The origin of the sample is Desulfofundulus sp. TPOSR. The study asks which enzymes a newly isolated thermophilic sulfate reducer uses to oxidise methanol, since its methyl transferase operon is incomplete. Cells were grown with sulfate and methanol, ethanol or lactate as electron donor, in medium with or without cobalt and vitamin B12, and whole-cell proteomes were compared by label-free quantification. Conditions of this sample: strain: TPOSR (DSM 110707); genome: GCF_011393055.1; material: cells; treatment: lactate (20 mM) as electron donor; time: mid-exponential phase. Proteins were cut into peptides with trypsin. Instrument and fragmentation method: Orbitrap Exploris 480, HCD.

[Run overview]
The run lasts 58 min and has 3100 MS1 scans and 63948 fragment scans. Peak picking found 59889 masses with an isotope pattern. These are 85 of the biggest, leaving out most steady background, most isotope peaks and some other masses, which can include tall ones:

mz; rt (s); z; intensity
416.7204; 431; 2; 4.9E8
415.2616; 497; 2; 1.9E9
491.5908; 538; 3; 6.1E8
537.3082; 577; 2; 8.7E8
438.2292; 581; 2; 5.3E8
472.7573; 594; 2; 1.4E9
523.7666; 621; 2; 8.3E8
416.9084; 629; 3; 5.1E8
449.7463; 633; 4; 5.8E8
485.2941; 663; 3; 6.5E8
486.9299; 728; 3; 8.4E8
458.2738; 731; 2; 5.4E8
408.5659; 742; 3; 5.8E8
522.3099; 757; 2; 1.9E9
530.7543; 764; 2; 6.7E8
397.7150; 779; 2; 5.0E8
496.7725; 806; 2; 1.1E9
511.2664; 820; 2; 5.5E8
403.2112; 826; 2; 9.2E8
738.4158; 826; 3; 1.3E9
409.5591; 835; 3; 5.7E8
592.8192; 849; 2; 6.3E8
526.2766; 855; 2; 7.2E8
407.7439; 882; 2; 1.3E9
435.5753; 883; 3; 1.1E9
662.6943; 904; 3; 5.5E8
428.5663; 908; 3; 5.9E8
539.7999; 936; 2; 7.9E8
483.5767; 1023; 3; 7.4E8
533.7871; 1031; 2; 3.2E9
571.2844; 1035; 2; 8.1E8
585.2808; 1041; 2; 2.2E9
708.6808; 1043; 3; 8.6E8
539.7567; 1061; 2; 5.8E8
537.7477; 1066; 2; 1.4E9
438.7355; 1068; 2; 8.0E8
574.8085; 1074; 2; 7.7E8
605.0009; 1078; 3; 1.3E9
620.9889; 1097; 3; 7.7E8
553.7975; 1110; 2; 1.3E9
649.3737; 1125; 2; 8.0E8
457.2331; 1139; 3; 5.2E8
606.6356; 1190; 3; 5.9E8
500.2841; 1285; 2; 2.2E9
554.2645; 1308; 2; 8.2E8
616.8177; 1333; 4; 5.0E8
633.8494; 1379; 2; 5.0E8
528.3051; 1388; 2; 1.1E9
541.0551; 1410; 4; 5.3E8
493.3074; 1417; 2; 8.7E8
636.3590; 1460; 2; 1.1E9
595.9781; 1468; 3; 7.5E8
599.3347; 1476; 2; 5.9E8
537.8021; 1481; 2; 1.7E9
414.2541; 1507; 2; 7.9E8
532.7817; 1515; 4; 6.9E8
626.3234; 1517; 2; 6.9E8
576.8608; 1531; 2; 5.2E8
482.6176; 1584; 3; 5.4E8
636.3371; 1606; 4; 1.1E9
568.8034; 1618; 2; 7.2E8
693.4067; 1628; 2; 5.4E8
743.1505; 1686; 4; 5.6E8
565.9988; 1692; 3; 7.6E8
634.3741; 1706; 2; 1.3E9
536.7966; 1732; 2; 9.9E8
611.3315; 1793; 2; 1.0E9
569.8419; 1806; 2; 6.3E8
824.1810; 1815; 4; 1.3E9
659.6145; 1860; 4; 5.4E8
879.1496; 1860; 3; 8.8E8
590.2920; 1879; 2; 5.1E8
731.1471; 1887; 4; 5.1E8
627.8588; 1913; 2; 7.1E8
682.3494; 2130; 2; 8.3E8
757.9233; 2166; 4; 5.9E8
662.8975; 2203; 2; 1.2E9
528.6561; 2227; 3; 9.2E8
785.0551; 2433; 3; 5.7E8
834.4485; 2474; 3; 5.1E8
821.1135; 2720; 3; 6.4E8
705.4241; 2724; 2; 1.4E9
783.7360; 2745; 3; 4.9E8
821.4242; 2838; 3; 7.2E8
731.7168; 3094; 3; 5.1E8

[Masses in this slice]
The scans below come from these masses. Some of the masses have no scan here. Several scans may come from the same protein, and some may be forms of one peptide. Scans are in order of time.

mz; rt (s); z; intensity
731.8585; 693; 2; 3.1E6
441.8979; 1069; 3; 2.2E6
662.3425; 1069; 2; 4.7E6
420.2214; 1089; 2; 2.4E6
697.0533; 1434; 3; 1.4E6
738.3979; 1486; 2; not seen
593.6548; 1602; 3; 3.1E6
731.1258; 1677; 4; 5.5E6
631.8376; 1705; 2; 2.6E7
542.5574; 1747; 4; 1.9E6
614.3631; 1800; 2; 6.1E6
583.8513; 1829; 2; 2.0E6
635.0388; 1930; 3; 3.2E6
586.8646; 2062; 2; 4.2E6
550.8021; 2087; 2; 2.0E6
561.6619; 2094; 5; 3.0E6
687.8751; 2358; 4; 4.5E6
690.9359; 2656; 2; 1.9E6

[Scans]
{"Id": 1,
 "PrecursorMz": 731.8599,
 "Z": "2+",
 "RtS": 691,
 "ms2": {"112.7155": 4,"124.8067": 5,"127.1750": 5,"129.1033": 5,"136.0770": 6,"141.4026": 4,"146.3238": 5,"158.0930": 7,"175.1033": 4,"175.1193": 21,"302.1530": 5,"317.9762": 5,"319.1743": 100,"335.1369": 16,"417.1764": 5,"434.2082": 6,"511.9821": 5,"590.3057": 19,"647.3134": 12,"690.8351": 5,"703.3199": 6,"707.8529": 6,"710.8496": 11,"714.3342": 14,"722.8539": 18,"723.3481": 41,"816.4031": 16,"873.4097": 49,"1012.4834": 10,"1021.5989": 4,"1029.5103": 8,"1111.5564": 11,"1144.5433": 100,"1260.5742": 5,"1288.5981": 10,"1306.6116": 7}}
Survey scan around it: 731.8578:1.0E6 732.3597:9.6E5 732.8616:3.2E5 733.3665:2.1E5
Fragment annotation: y1 (175.1193) | y3 (319.1743) | y6 (647.3134) | y8 (873.4097) | b3 (335.1369) | b4 (434.2082) | b5 (590.3057) | b7 (816.4031) | b9 (1029.5103) | b10 (1144.5433) | b12 (1288.5981) | y1-NH3 (158.0930) | y10-NH3 (1111.5564) | b4-NH3 (417.1764) | b9-NH3 (1012.4834) | p-H2O++ (722.8539) | p-NH3++ (723.3481) | immonium Y (136.0770)
Interpretation: GNYVRPEVNDGSR - 99%

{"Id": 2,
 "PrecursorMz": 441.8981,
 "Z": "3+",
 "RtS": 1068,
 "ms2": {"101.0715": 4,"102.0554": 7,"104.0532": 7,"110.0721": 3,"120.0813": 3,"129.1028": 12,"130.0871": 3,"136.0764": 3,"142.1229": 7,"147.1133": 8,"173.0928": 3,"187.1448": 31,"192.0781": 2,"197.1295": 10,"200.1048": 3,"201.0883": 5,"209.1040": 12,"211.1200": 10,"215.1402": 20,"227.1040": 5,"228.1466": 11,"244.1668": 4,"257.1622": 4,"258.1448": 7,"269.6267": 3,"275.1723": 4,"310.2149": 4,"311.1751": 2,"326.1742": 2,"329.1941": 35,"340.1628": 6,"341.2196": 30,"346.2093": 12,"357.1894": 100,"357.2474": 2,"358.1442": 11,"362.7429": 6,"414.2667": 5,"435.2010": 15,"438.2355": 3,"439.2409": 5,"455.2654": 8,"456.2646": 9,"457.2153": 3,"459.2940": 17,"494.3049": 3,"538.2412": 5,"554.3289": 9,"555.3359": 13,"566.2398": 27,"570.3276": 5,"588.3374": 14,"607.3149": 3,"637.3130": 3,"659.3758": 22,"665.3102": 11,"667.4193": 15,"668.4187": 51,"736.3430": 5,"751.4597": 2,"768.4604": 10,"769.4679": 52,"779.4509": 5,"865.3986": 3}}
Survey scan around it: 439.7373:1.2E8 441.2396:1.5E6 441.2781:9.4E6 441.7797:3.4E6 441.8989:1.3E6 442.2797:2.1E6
Fragment annotation: y1 (147.1133) | y2 (275.1723) | y3 (346.2093) | y4 (459.2940) | y5 (588.3374) | y6 (659.3758) | b2 (209.1040) | b4 (435.2010) | b5 (566.2398) | b6 (665.3102) | b7 (736.3430) | b8 (865.3986) | y1-H2O (129.1028) | y1-NH3 (130.0871) | y2-H2O (257.1622) | y2-NH3 (258.1448) | y5-H2O (570.3276) | a6 (637.3130) | PEM internal (358.1442) | PEMV internal (457.2153) | immonium Q (101.0715) | immonium E (102.0554) | immonium M (104.0532) | immonium H (110.0721)
Interpretation: AHPEMVAELAQK - 99%
Looks chimeric with: ITLVNPPK/2 at m/z 441.28, with b2 (215.1402) | y2 (244.1668) | y3 (341.2196) | y4 (455.2654) | y5 (554.3289) | y6 (667.4193) | y7 (768.4604)

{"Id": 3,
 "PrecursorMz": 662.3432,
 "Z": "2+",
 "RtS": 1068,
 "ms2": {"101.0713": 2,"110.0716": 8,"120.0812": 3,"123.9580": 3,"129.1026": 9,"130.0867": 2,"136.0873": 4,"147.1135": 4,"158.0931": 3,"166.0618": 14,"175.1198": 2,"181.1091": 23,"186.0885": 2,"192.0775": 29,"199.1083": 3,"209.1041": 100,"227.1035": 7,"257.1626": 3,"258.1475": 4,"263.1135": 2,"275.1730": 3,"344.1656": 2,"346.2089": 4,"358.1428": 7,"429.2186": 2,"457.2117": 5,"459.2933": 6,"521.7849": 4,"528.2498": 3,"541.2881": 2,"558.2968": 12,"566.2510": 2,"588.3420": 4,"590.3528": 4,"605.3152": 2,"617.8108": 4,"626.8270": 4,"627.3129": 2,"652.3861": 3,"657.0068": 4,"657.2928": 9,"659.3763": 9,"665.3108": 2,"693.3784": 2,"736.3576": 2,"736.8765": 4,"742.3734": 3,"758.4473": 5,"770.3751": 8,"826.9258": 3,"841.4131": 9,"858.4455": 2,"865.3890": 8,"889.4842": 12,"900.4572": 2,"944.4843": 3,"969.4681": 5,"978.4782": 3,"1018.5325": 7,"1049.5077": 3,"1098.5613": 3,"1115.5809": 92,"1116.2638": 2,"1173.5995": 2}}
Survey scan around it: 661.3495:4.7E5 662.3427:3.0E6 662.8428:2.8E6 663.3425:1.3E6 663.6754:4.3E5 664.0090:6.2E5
Same neutral mass as scan 2, in a different charge state and at about the same time. The peaks in common include scan 2's b7, b8, y1, y2, y3, y4, y5 and y6.
Fragment annotation: y1 (147.1135) | y2 (275.1730) | y3 (346.2089) | y4 (459.2933) | y5 (588.3420) | y6 (659.3763) | y7 (758.4473) | y8 (889.4842) | y9 (1018.5325) | y10 (1115.5809) | y10++ (558.2968) | y11++ (626.8270) | b2 (209.1041) | b5 (566.2510) | b6 (665.3108) | b7 (736.3576) | b8 (865.3890) | b9 (978.4782) | b10 (1049.5077) | y1-H2O (129.1026) | y1-NH3 (130.0867) | y2-H2O (257.1626) | y2-NH3 (258.1475) | y10-NH3 (1098.5613) | y11-H2O++ (617.8108) | a2 (181.1091) | PE-CO internal (199.1083) | PE internal (227.1035) | PEM internal (358.1428) | PEMV internal (457.2117) | PEMVA internal (528.2498) | PEMVAE internal (657.2928) | immonium Q (101.0713) | immonium H (110.0716)
Interpretation: AHPEMVAELAQK - 99%

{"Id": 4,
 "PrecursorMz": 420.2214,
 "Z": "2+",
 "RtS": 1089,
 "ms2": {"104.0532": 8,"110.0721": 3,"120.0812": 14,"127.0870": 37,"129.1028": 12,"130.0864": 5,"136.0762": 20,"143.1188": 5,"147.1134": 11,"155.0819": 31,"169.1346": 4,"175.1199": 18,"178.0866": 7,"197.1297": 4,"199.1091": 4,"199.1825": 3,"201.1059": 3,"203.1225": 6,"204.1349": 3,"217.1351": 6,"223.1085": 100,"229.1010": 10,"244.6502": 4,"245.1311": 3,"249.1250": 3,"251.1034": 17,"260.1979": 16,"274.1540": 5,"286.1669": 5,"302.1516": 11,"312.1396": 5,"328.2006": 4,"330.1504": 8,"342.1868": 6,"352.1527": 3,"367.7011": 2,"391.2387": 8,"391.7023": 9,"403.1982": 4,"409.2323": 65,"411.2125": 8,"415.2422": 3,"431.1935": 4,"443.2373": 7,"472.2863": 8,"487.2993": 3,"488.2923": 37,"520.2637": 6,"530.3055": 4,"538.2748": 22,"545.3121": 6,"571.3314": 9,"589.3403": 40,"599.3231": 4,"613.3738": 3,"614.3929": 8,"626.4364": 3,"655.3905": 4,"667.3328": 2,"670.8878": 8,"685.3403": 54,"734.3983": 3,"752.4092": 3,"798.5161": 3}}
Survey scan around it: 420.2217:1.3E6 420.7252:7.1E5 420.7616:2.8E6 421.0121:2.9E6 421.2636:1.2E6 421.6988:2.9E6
Fragment annotation: y1 (147.1134) | y2 (260.1979) | y3 (391.2387) | y4 (488.2923) | y4++ (244.6502) | y5 (589.3403) | y6 (752.4092) | b2 (251.1034) | b3 (352.1527) | y1-H2O (129.1028) | y1-NH3 (130.0864) | y5-H2O (571.3314) | y5-H2O++ (286.1669) | y6-H2O (734.3983) | y6-H2O++ (367.7011) | b4-H2O (431.1935) | a2 (223.1085) | p-H2O++ (411.2125) | TP internal (199.1091) | PM-CO internal (201.1059) | PM internal (229.1010) | ML internal (245.1311) | TPM-H2O internal (312.1396) | TPM internal (330.1504) | PML internal (342.1868) | TPML internal (443.2373) | immonium M (104.0532) | immonium Y (136.0762)
Interpretation: SYTPMLK - 99%

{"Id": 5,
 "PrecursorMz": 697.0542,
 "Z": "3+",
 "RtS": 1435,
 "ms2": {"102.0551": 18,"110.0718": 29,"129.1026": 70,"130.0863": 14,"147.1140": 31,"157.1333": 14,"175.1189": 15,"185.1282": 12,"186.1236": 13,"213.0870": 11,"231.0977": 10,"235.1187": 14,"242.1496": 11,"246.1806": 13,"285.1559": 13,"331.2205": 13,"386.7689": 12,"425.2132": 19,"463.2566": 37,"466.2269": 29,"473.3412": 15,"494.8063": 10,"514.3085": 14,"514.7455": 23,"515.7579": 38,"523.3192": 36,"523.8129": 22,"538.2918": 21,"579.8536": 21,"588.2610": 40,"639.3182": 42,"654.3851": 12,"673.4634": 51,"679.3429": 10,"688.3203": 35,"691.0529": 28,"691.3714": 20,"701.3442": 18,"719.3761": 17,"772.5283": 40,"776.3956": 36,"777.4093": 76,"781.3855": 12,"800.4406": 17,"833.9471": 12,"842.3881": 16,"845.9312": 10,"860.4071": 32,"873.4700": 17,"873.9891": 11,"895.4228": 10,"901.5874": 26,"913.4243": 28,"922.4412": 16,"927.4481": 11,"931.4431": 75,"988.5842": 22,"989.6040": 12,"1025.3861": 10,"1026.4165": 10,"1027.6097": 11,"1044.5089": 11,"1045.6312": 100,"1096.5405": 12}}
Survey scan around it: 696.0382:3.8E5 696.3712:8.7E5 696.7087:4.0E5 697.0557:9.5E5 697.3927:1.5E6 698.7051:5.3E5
Fragment annotation: y1 (147.1140) | y2 (246.1806) | y4 (473.3412) | y6 (673.4634) | y7 (772.5283) | y7++ (386.7689) | y8 (901.5874) | y9 (988.5842) | y9++ (494.8063) | y10 (1045.6312) | y10++ (523.3192) | y11++ (579.8536) | y17++ (873.4700) | b2 (231.0977) | b8 (860.4071) | b9 (931.4431) | b9++ (466.2269) | b10 (1044.5089) | y1-H2O (129.1026) | y1-NH3 (130.0863) | y10-H2O (1027.6097) | y10-H2O++ (514.3085) | y16-H2O++ (800.4406) | b2-H2O (213.0870) | b8-H2O (842.3881) | b9-H2O (913.4243) | a1 (102.0551) | p-H2O+++ (691.0529) | p-NH3+++ (691.3714) | AI-CO internal (157.1333) | AI internal (185.1282) | AIG internal (242.1496)
Interpretation: ETIKDGSEAIGSEVSIKVVK - 99%

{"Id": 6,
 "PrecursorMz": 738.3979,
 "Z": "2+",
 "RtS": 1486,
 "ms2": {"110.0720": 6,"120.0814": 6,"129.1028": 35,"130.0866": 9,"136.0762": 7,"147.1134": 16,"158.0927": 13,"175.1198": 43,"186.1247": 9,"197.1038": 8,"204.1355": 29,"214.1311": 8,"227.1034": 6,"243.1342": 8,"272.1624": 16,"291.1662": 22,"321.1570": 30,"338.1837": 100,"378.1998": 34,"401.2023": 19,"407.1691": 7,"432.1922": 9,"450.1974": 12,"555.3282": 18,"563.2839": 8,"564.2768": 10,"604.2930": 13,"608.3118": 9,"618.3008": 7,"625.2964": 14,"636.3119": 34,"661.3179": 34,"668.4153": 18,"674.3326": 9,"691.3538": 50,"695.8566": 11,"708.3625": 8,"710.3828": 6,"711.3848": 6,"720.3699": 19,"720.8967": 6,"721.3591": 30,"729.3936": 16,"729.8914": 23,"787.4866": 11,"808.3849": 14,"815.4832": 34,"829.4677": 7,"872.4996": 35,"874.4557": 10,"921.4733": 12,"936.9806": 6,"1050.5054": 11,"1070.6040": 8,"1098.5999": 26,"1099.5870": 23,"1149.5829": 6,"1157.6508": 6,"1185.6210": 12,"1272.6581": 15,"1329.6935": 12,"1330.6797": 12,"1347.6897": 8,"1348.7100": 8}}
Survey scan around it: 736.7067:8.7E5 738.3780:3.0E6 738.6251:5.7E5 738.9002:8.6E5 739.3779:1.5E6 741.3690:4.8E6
Fragment annotation: y1 (147.1134) | y2 (204.1355) | y3 (291.1662) | y4 (378.1998) | y6 (604.2930) | y7 (661.3179) | y8 (808.3849) | y9 (921.4733) | y10 (1050.5054) | y11 (1149.5829) | b2 (214.1311) | b5 (555.3282) | b6 (668.4153) | b7 (815.4832) | b8 (872.4996) | b10 (1098.5999) | b11 (1185.6210) | b12 (1272.6581) | b13 (1329.6935) | y1-H2O (129.1028) | y1-NH3 (130.0866) | y2-H2O (186.1247) | b2-NH3 (197.1038) | a7 (787.4866) | a10 (1070.6040) | p-H2O++ (729.3936) | p-NH3++ (729.8914) | PE internal (227.1034) | EL internal (243.1342) | immonium F (120.0814)
Interpretation: GRIVELFGPESSGK - 99%

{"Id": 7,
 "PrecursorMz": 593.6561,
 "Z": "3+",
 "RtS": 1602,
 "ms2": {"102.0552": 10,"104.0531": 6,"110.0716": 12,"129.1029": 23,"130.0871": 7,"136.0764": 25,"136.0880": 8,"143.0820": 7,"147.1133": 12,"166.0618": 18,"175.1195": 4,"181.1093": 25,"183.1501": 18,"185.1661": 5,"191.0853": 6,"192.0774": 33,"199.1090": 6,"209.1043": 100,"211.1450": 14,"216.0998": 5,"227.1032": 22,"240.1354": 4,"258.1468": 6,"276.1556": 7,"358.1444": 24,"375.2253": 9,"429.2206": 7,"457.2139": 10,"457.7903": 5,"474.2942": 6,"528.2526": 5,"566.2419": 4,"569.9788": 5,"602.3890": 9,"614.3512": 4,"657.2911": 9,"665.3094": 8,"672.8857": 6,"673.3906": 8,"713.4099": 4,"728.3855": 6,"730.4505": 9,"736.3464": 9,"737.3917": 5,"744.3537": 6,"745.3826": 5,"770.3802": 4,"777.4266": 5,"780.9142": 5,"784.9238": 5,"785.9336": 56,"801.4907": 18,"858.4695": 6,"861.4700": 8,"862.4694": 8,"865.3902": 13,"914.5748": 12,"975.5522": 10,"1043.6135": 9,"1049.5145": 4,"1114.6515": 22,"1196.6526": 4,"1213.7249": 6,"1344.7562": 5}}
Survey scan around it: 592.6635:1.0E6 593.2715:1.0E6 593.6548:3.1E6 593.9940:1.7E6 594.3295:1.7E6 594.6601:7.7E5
Relative to scan 2, this peptide measures about 455.27 Da heavier. Shared peaks include that scan's b2, b5, b6, b7, b8 and y1. Moved by the same mass: scan 2's y2 to 730.4505 (y6 here), y3 to 801.4907 (y7 here), y4 to 914.5748 (y8 here), y5 to 1043.6135 (y9 here), y6 to 1114.6515 (y10 here).
Fragment annotation: y1 (147.1133) | y2 (276.1556) | y3 (375.2253) | y4 (474.2942) | y5 (602.3890) | y6 (730.4505) | y7 (801.4907) | y8 (914.5748) | y8++ (457.7903) | y9 (1043.6135) | y10 (1114.6515) | y11 (1213.7249) | y12 (1344.7562) | y12++ (672.8857) | y14++ (785.9336) | y15+++ (569.9788) | b2 (209.1043) | b5 (566.2419) | b6 (665.3094) | b7 (736.3464) | b8 (865.3902) | b10 (1049.5145) | y1-H2O (129.1029) | y1-NH3 (130.0871) | y2-H2O (258.1468) | y14-NH3++ (777.4266) | a2 (181.1093) | PE-CO internal (199.1090) | PE internal (227.1032) | PEM internal (358.1444) | PEMV internal (457.2139) | PEMVA internal (528.2526) | PEMVAE internal (657.2911) | immonium E (102.0552) | immonium M (104.0531) | immonium H (110.0716) | y12++ iso1 (673.3906)
Interpretation: AHPEMVAELAQKVVEK - 99%

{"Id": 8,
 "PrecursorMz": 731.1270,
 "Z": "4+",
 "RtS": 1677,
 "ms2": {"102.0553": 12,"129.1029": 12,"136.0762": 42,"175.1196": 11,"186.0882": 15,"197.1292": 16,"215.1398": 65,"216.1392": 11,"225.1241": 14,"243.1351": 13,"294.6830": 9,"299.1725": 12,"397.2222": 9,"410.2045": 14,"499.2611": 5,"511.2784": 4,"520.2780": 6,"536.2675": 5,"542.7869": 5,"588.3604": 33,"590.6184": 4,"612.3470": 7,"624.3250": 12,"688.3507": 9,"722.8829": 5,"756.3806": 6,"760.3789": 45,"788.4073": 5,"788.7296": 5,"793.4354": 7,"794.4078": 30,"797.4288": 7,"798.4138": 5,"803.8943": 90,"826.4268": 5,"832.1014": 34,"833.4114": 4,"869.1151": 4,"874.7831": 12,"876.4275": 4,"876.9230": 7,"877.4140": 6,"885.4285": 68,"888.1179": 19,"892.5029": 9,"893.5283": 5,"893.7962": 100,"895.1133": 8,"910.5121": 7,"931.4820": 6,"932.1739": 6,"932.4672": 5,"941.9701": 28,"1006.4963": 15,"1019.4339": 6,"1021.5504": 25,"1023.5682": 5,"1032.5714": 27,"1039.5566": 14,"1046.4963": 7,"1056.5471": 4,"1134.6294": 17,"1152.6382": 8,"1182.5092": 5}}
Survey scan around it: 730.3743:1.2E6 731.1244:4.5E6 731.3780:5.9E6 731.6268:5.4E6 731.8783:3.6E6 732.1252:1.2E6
Fragment annotation: y1 (175.1196) | y5 (588.3604) | y5++ (294.6830) | y13++ (760.3789) | y14++ (803.8943) | y14+++ (536.2675) | y15++ (885.4285) | y15+++ (590.6184) | y16++ (941.9701) | y17++ (1006.4963) | y19+++ (756.3806) | y20+++ (794.4078) | y21+++ (832.1014) | y22+++ (874.7831) | y23+++ (893.7962) | y24+++ (931.4820) | b2 (243.1351) | b8 (910.5121) | b9 (1039.5566) | b9++ (520.2780) | b10 (1152.6382) | y15-H2O++ (876.4275) | y15-NH3++ (876.9230) | b2-H2O (225.1241) | b4-H2O (410.2045) | b7-H2O (793.4354) | b7-H2O++ (397.2222) | b8-H2O (892.5029) | b9-H2O (1021.5504) | b9-H2O++ (511.2784) | b10-H2O (1134.6294) | a1 (102.0553) | a2 (215.1398) | GQ internal (186.0882) | LGQ internal (299.1725) | NRVE internal (499.2611) | immonium Y (136.0762)
Interpretation: ELGQLNRVEIYSAGQYM(ox)HLDGVTRR - 99%

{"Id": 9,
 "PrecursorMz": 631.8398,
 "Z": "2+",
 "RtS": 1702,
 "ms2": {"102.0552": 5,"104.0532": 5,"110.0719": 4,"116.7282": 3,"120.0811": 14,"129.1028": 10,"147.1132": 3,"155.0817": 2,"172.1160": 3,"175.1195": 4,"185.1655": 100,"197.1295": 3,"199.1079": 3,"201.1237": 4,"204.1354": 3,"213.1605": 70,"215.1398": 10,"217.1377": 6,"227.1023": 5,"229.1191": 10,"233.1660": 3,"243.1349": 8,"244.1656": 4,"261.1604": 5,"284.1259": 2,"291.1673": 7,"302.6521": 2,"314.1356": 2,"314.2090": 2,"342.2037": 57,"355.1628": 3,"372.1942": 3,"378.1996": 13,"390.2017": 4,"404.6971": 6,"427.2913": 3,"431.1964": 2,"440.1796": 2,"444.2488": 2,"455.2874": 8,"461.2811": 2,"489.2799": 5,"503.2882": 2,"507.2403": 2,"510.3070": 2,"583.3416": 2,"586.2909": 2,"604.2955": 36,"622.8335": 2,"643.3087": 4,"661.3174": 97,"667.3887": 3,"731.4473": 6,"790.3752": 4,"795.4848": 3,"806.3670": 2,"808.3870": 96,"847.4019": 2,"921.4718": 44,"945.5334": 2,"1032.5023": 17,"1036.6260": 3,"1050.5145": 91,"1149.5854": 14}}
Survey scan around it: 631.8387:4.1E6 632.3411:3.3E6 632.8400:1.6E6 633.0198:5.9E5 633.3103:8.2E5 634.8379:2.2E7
Against scan 6, this peptide measures about 213.12 Da lighter. Recurring here: scan 6's y3, y4, y6, y7, y8, y9, y10 and y11. Shifted by that mass: that scan's b5 to 342.2037 (b3 here), b6 to 455.2874 (b4 here).
Fragment annotation: y1 (147.1132) | y2 (204.1354) | y3 (291.1673) | y4 (378.1996) | y5 (507.2403) | y6 (604.2955) | y6++ (302.6521) | y7 (661.3174) | y8 (808.3870) | y8++ (404.6971) | y9 (921.4718) | y10 (1050.5145) | y11 (1149.5854) | b2 (213.1605) | b3 (342.2037) | b4 (455.2874) | y1-H2O (129.1028) | y6-H2O (586.2909) | y7-H2O (643.3087) | y8-H2O (790.3752) | y10-H2O (1032.5023) | a2 (185.1655) | a3 (314.2090) | a4 (427.2913) | p-H2O++ (622.8335) | GP internal (155.0817) | PE-CO internal (199.1079) | VE-CO internal (201.1237) | EL-CO internal (215.1398) | PE internal (227.1023) | VE internal (229.1191) | LF-CO internal (233.1660) | EL internal (243.1349) | LF internal (261.1604) | GPE internal (284.1259) | PES internal (314.1356) | ELF-H2O internal (372.1942) | ELF internal (390.2017) | FGPE internal (431.1964) | immonium E (102.0552) | immonium F (120.0811)
Interpretation: IVELFGPESSGK - 99%

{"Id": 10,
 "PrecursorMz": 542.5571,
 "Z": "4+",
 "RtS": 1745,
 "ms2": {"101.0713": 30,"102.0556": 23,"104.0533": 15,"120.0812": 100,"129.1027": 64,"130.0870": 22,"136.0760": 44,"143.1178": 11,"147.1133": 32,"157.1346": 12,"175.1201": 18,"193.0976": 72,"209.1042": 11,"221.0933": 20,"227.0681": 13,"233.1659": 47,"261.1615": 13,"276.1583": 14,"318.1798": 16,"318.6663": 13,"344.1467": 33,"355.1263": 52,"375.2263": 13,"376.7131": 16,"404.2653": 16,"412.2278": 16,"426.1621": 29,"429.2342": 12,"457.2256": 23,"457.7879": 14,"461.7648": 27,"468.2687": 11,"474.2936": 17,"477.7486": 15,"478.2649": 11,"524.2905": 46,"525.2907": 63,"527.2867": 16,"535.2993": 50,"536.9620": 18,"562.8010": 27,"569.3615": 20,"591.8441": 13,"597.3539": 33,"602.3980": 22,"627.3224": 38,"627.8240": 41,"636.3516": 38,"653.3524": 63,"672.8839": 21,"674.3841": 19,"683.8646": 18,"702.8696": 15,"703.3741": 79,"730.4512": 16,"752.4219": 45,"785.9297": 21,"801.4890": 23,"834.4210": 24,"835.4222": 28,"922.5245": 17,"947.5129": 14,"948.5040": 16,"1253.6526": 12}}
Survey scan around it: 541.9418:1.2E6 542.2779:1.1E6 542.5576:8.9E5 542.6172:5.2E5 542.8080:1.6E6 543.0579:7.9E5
Relative to scan 7, the neutral mass is about 388.25 Da heavier. The peaks in common include that scan's y2, y3, y4, y6, y7, y8++, y12++ and y14++. Shifted by that mass: scan 7's b2 to 597.3539 (b5 here), b8 to 1253.6526 (b11 here).
Fragment annotation: y1 (147.1133) | y2 (276.1583) | y3 (375.2263) | y4 (474.2936) | y6 (730.4512) | y7 (801.4890) | y8++ (457.7879) | y12++ (672.8839) | y14++ (785.9297) | y14+++ (524.2905) | y17+++ (636.3516) | b2 (261.1615) | b5 (597.3539) | b7++ (412.2278) | b8++ (477.7486) | b9++ (527.2867) | b10++ (562.8010) | b11 (1253.6526) | b11++ (627.3224) | b12++ (683.8646) | y1-H2O (129.1027) | y1-NH3 (130.0870) | a2 (233.1659) | a5 (569.3615) | immonium Q (101.0713) | immonium E (102.0556) | immonium M (104.0533) | immonium F (120.0812) | b11++ iso1 (627.8240)
Interpretation: FLKAHPEMVAELAQKVVEK - 99%

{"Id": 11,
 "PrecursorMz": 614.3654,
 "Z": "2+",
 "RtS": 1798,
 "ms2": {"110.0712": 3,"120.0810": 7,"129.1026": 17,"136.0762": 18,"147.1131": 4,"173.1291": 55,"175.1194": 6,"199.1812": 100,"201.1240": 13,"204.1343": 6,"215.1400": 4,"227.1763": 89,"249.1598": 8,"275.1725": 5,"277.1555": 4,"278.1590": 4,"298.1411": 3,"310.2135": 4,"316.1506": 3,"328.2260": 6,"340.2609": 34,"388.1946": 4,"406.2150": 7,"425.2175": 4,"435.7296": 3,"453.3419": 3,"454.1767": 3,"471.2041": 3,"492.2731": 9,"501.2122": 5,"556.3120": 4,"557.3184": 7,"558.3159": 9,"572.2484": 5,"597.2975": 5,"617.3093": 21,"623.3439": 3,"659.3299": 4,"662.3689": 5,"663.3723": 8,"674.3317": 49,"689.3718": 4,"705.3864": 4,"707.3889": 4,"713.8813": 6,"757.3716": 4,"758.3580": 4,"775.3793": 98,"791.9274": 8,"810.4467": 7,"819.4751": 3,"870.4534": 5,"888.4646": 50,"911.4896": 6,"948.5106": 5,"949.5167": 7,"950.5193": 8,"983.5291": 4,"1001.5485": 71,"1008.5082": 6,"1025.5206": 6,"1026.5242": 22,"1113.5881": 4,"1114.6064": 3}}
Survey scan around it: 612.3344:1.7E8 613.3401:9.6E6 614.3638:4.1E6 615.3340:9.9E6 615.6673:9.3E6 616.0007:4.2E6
Fragment annotation: y1 (147.1131) | y2 (204.1343) | y3 (275.1725) | y4 (406.2150) | y6 (617.3093) | y7 (674.3317) | y8 (775.3793) | y8++ (388.1946) | y9 (888.4646) | y10 (1001.5485) | b2 (227.1763) | b3 (340.2609) | b4 (453.3419) | y1-H2O (129.1026) | y8-H2O (757.3716) | y8-NH3 (758.3580) | y9-H2O (870.4534) | y9-H2O++ (435.7296) | y10-H2O (983.5291) | y10-H2O++ (492.2731) | a2 (199.1812) | LT internal (215.1400) | LLT-H2O internal (310.2135) | LLT internal (328.2260) | PNMAG internal (471.2041)
Interpretation: LILLTGPNMAGK - 99%

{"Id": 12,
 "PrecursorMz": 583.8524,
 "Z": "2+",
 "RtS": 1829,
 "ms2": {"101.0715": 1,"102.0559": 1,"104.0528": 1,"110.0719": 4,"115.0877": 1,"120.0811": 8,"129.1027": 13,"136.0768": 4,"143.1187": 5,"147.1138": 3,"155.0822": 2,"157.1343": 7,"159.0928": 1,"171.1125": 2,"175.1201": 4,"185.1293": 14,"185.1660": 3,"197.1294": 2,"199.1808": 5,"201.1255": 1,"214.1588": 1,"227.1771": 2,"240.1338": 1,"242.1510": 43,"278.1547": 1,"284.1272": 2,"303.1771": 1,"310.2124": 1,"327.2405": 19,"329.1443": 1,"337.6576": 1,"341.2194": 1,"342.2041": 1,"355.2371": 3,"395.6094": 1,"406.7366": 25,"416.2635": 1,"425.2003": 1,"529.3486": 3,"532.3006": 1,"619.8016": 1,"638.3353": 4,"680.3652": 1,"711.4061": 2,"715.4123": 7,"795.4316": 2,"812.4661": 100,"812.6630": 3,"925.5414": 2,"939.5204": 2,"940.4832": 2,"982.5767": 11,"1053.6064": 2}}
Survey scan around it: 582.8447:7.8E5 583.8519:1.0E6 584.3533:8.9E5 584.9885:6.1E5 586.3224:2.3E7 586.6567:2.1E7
Fragment annotation: y1 (175.1201) | y2 (303.1771) | y3 (416.2635) | y4 (529.3486) | y6 (715.4123) | y7 (812.4661) | y7++ (406.7366) | y9 (982.5767) | y10 (1053.6064) | b2 (185.1293) | b3 (242.1510) | b4 (355.2371) | y7-NH3 (795.4316) | a2 (157.1343) | a3 (214.1588) | a4 (327.2405) | GL-CO internal (143.1187) | PG internal (155.0822) | GL internal (171.1125) | IL-CO internal (199.1808) | IL internal (227.1771) | PGE internal (284.1272) | immonium Q (101.0715) | immonium E (102.0559)
Interpretation: LAGLPGEILQR - 99%

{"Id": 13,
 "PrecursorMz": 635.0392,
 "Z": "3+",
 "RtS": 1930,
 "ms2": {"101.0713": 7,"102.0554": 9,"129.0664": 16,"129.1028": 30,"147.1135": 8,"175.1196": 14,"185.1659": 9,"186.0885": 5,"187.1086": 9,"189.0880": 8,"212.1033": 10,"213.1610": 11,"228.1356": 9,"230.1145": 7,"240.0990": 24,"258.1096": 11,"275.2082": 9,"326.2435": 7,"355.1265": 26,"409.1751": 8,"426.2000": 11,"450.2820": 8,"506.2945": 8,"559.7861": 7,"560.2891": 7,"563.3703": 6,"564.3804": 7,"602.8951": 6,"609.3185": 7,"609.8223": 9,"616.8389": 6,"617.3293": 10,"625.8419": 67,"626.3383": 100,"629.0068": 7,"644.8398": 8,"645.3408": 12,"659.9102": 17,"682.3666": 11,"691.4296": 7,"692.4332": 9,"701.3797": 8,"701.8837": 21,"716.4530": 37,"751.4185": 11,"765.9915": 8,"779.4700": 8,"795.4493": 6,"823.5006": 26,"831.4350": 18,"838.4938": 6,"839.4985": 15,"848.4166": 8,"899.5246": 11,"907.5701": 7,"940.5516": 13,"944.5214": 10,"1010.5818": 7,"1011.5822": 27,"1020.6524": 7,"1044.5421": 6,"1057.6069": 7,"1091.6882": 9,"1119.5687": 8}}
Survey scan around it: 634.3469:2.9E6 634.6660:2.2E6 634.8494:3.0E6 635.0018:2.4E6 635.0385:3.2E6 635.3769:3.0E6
Fragment annotation: y1 (147.1135) | y2 (275.2082) | y6 (779.4700) | y7 (907.5701) | y8 (1020.6524) | y9 (1091.6882) | y10++ (602.8951) | y11++ (659.9102) | y12++ (716.4530) | y13++ (765.9915) | y14++ (823.5006) | b2 (258.1096) | y1-H2O (129.1028) | b2-H2O (240.0990) | b3-H2O (355.1265) | a1 (102.0554) | a2 (230.1145) | immonium Q (101.0713)
Interpretation: EQDVLNLALKYELVKK - 99%
Looks chimeric with: LVLLGSEAAAVAR/2 at m/z 635.38, with y1 (175.1196) | b2 (213.1610) | b3 (326.2435) | y9 (831.4350) | y10 (944.5214) | y11 (1057.6069)

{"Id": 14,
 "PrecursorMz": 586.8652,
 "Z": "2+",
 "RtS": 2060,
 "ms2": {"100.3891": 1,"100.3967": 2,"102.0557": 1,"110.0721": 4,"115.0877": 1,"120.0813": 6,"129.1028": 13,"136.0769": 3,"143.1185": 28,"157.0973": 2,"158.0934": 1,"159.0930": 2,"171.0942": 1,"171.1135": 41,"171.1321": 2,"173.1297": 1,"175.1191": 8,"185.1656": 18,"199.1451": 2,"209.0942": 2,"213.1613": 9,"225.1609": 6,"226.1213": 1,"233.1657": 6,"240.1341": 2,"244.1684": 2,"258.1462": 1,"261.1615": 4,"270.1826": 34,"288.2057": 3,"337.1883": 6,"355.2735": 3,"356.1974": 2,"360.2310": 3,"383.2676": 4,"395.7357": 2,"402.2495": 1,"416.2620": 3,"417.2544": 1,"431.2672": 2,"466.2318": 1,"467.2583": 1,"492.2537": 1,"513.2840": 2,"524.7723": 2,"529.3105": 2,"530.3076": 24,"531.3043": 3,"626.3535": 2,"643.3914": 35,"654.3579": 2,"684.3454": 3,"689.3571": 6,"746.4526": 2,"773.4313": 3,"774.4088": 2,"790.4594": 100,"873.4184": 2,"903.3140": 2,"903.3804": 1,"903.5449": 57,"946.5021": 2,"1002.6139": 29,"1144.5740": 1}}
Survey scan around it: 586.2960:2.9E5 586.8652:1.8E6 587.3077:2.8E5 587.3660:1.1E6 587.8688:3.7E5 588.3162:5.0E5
Fragment annotation: y1 (175.1191) | y2 (288.2057) | y3 (416.2620) | y4 (530.3076) | y5 (643.3914) | y6 (790.4594) | y6++ (395.7357) | y7 (903.5449) | y8 (1002.6139) | b2 (171.1135) | b3 (270.1826) | b4 (383.2676) | y1-NH3 (158.0934) | y4-NH3 (513.2840) | y6-NH3 (773.4313) | a2 (143.1185) | a4 (355.2735) | VI-CO internal (185.1656) | VV internal (199.1451) | VI internal (213.1613) | IF-CO internal (233.1657) | IF internal (261.1615) | INQ internal (356.1974) | VIF internal (360.2310) | immonium F (120.0813)
Interpretation: AVVIFINQLR - 99%

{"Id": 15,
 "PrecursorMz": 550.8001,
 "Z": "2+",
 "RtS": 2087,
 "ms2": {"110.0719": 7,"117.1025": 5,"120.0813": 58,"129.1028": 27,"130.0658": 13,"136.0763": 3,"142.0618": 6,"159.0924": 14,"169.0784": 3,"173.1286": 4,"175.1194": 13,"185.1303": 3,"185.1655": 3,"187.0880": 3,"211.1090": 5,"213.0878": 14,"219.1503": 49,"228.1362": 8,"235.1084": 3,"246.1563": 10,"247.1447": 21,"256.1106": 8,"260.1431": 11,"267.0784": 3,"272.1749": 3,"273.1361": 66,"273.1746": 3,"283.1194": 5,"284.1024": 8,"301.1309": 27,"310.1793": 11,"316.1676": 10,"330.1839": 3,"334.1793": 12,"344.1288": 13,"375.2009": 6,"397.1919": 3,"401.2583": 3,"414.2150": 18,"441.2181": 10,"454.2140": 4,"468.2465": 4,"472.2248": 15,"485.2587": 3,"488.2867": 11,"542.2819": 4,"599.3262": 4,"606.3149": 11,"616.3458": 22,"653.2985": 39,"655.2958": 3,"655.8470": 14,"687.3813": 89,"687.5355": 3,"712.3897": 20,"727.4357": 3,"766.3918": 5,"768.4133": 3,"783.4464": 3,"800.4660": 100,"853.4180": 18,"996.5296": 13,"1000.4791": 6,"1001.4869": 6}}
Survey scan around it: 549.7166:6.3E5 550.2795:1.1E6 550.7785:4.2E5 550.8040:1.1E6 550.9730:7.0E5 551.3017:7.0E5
Fragment annotation: y1 (175.1194) | y2 (246.1563) | y3 (375.2009) | y4 (488.2867) | y5 (616.3458) | y6 (687.3813) | y7 (800.4660) | b2 (301.1309) | b3 (414.2150) | b4 (485.2587) | y7-NH3 (783.4464) | b2-H2O (283.1194) | b2-NH3 (284.1024) | b3-NH3 (397.1919) | a2 (273.1361) | p-NH3++ (542.2819) | LA internal (185.1303) | immonium W (159.0924)
Interpretation: NWLAQLEAR - 99%

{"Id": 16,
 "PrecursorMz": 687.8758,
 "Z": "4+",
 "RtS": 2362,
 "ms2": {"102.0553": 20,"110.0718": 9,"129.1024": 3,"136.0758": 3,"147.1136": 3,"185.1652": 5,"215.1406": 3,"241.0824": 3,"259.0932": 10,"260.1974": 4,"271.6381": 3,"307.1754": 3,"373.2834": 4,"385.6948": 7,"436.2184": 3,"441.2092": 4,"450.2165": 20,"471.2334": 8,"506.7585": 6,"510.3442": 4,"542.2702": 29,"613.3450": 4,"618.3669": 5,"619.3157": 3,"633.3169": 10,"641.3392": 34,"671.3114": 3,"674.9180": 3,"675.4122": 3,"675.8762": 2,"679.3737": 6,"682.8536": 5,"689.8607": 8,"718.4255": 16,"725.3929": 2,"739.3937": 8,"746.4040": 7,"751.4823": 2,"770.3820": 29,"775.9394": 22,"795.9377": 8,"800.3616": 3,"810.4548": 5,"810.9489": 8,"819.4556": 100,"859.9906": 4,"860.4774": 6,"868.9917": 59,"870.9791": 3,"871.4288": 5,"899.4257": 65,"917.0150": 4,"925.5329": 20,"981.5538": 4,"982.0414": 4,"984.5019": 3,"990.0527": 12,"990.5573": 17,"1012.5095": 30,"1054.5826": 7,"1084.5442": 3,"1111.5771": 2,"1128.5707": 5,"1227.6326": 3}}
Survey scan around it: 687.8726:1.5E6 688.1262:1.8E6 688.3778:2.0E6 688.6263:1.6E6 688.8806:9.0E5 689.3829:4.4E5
Fragment annotation: y1 (147.1136) | y2 (260.1974) | y3 (373.2834) | y14++ (819.4556) | y15++ (868.9917) | y16++ (925.5329) | y17++ (990.0527) | y18++ (1054.5826) | b4 (471.2334) | b5 (542.2702) | b5++ (271.6381) | b6 (641.3392) | b7 (770.3820) | b7++ (385.6948) | b8 (899.4257) | b8++ (450.2165) | b9 (1012.5095) | b9++ (506.7585) | b10 (1111.5771) | y1-H2O (129.1024) | y14-H2O++ (810.4548) | y14-NH3++ (810.9489) | y15-H2O++ (859.9906) | y15-NH3++ (860.4774) | y16-NH3++ (917.0150) | b8-H2O++ (441.2092) | a6 (613.3450) | a8 (871.4288) | EE-H2O internal (241.0824) | EE internal (259.0932) | immonium E (102.0553) | y17++ iso1 (990.5573)
Interpretation: ARQDAVEELVNDS(-h2o)LARQELQQLLK - 15%; else ARQDAVEELVND(-h2o)SLARQELQQLLK - 15%; else ARQDAVEELVNDSLARQE(-h2o)LQQLLK - 10%
Too few site-determining ions to place the modification firmly.

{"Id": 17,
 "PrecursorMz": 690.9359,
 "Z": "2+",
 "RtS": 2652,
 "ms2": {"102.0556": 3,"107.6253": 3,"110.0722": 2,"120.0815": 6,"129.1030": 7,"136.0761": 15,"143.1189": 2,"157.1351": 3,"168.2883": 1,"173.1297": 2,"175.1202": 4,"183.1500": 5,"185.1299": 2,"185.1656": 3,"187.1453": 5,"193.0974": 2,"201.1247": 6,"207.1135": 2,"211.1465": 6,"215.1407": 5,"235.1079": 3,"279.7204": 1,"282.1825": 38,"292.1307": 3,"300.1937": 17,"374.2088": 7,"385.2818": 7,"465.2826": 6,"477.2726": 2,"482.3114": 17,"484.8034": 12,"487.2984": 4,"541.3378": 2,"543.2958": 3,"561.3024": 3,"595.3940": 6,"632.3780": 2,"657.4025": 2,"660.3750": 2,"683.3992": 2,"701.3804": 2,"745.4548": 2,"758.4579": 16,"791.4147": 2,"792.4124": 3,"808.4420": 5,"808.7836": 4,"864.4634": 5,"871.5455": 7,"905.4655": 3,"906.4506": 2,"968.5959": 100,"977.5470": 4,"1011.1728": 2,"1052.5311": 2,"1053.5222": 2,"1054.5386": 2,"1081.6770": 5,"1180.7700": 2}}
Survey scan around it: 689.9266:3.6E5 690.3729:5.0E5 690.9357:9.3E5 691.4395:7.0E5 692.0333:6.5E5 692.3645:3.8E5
Fragment annotation: y1 (175.1202) | y4 (482.3114) | y5 (595.3940) | y6 (758.4579) | y7 (871.5455) | y8 (968.5959) | y8++ (484.8034) | y9 (1081.6770) | b2 (201.1247) | b3 (300.1937) | y4-NH3 (465.2826) | b3-H2O (282.1825) | a2 (173.1297) | IP-CO internal (183.1500) | IP internal (211.1465) | PIY internal (374.2088) | immonium Y (136.0761)
Interpretation: LSVIPIYIPPLR - 99%

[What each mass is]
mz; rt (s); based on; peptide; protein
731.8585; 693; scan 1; GNYVRPEVNDGSR; mutS
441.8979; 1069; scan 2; AHPEMVAELAQK; recA
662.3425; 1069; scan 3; AHPEMVAELAQK; recA
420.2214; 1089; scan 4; SYTPMLK; mutS
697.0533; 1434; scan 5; ETIKDGSEAIGSEVSIKVVK; recA
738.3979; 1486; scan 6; GRIVELFGPESSGK; recA
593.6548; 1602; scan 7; AHPEMVAELAQKVVEK; recA
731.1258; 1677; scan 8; ELGQLNRVEIYSAGQYM(ox)HLDGVTRR; mutS
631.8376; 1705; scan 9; IVELFGPESSGK; recA
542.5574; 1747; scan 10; FLKAHPEMVAELAQKVVEK; recA
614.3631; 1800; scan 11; LILLTGPNMAGK; mutS
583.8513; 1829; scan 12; LAGLPGEILQR; mutS
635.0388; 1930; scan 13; EQDVLNLALKYELVKK; recA
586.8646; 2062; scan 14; AVVIFINQLR; recA
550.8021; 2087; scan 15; NWLAQLEAR; mutS
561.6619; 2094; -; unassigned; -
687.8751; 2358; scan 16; ARQDAVEELVNDS(-h2o)LARQELQQLLK (only a guess); mutS, if the peptide is right
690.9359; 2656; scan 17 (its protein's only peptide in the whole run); LSVIPIYIPPLR; Transcriptional regulator containing PAS, AAA-type ATPase, and DNA-binding Fis domains (A0A1M6F6C1) (rests on one peptide)

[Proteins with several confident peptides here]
- Scans 1, 4, 8, 11, 12 and 15: 6 peptides of DNA mismatch repair protein MutS (mutS, A0A1M6BMV7, Desulfofundulus thermosubterraneus). These scans cover residues 3-9, 248-272, 446-454, 566-578, 611-622 and 779-789 of its 868 residues. Scan 16 may belong here too.
- Scans 2, 3, 5, 6, 7, 9, 10, 13 and 14: 8 peptides of Protein RecA (recA, A0A1M6KZH3, Desulfofundulus thermosubterraneus). These scans cover residues 65-78, 193-202, 238-257, 280-295 and 317-335 of its 364 residues.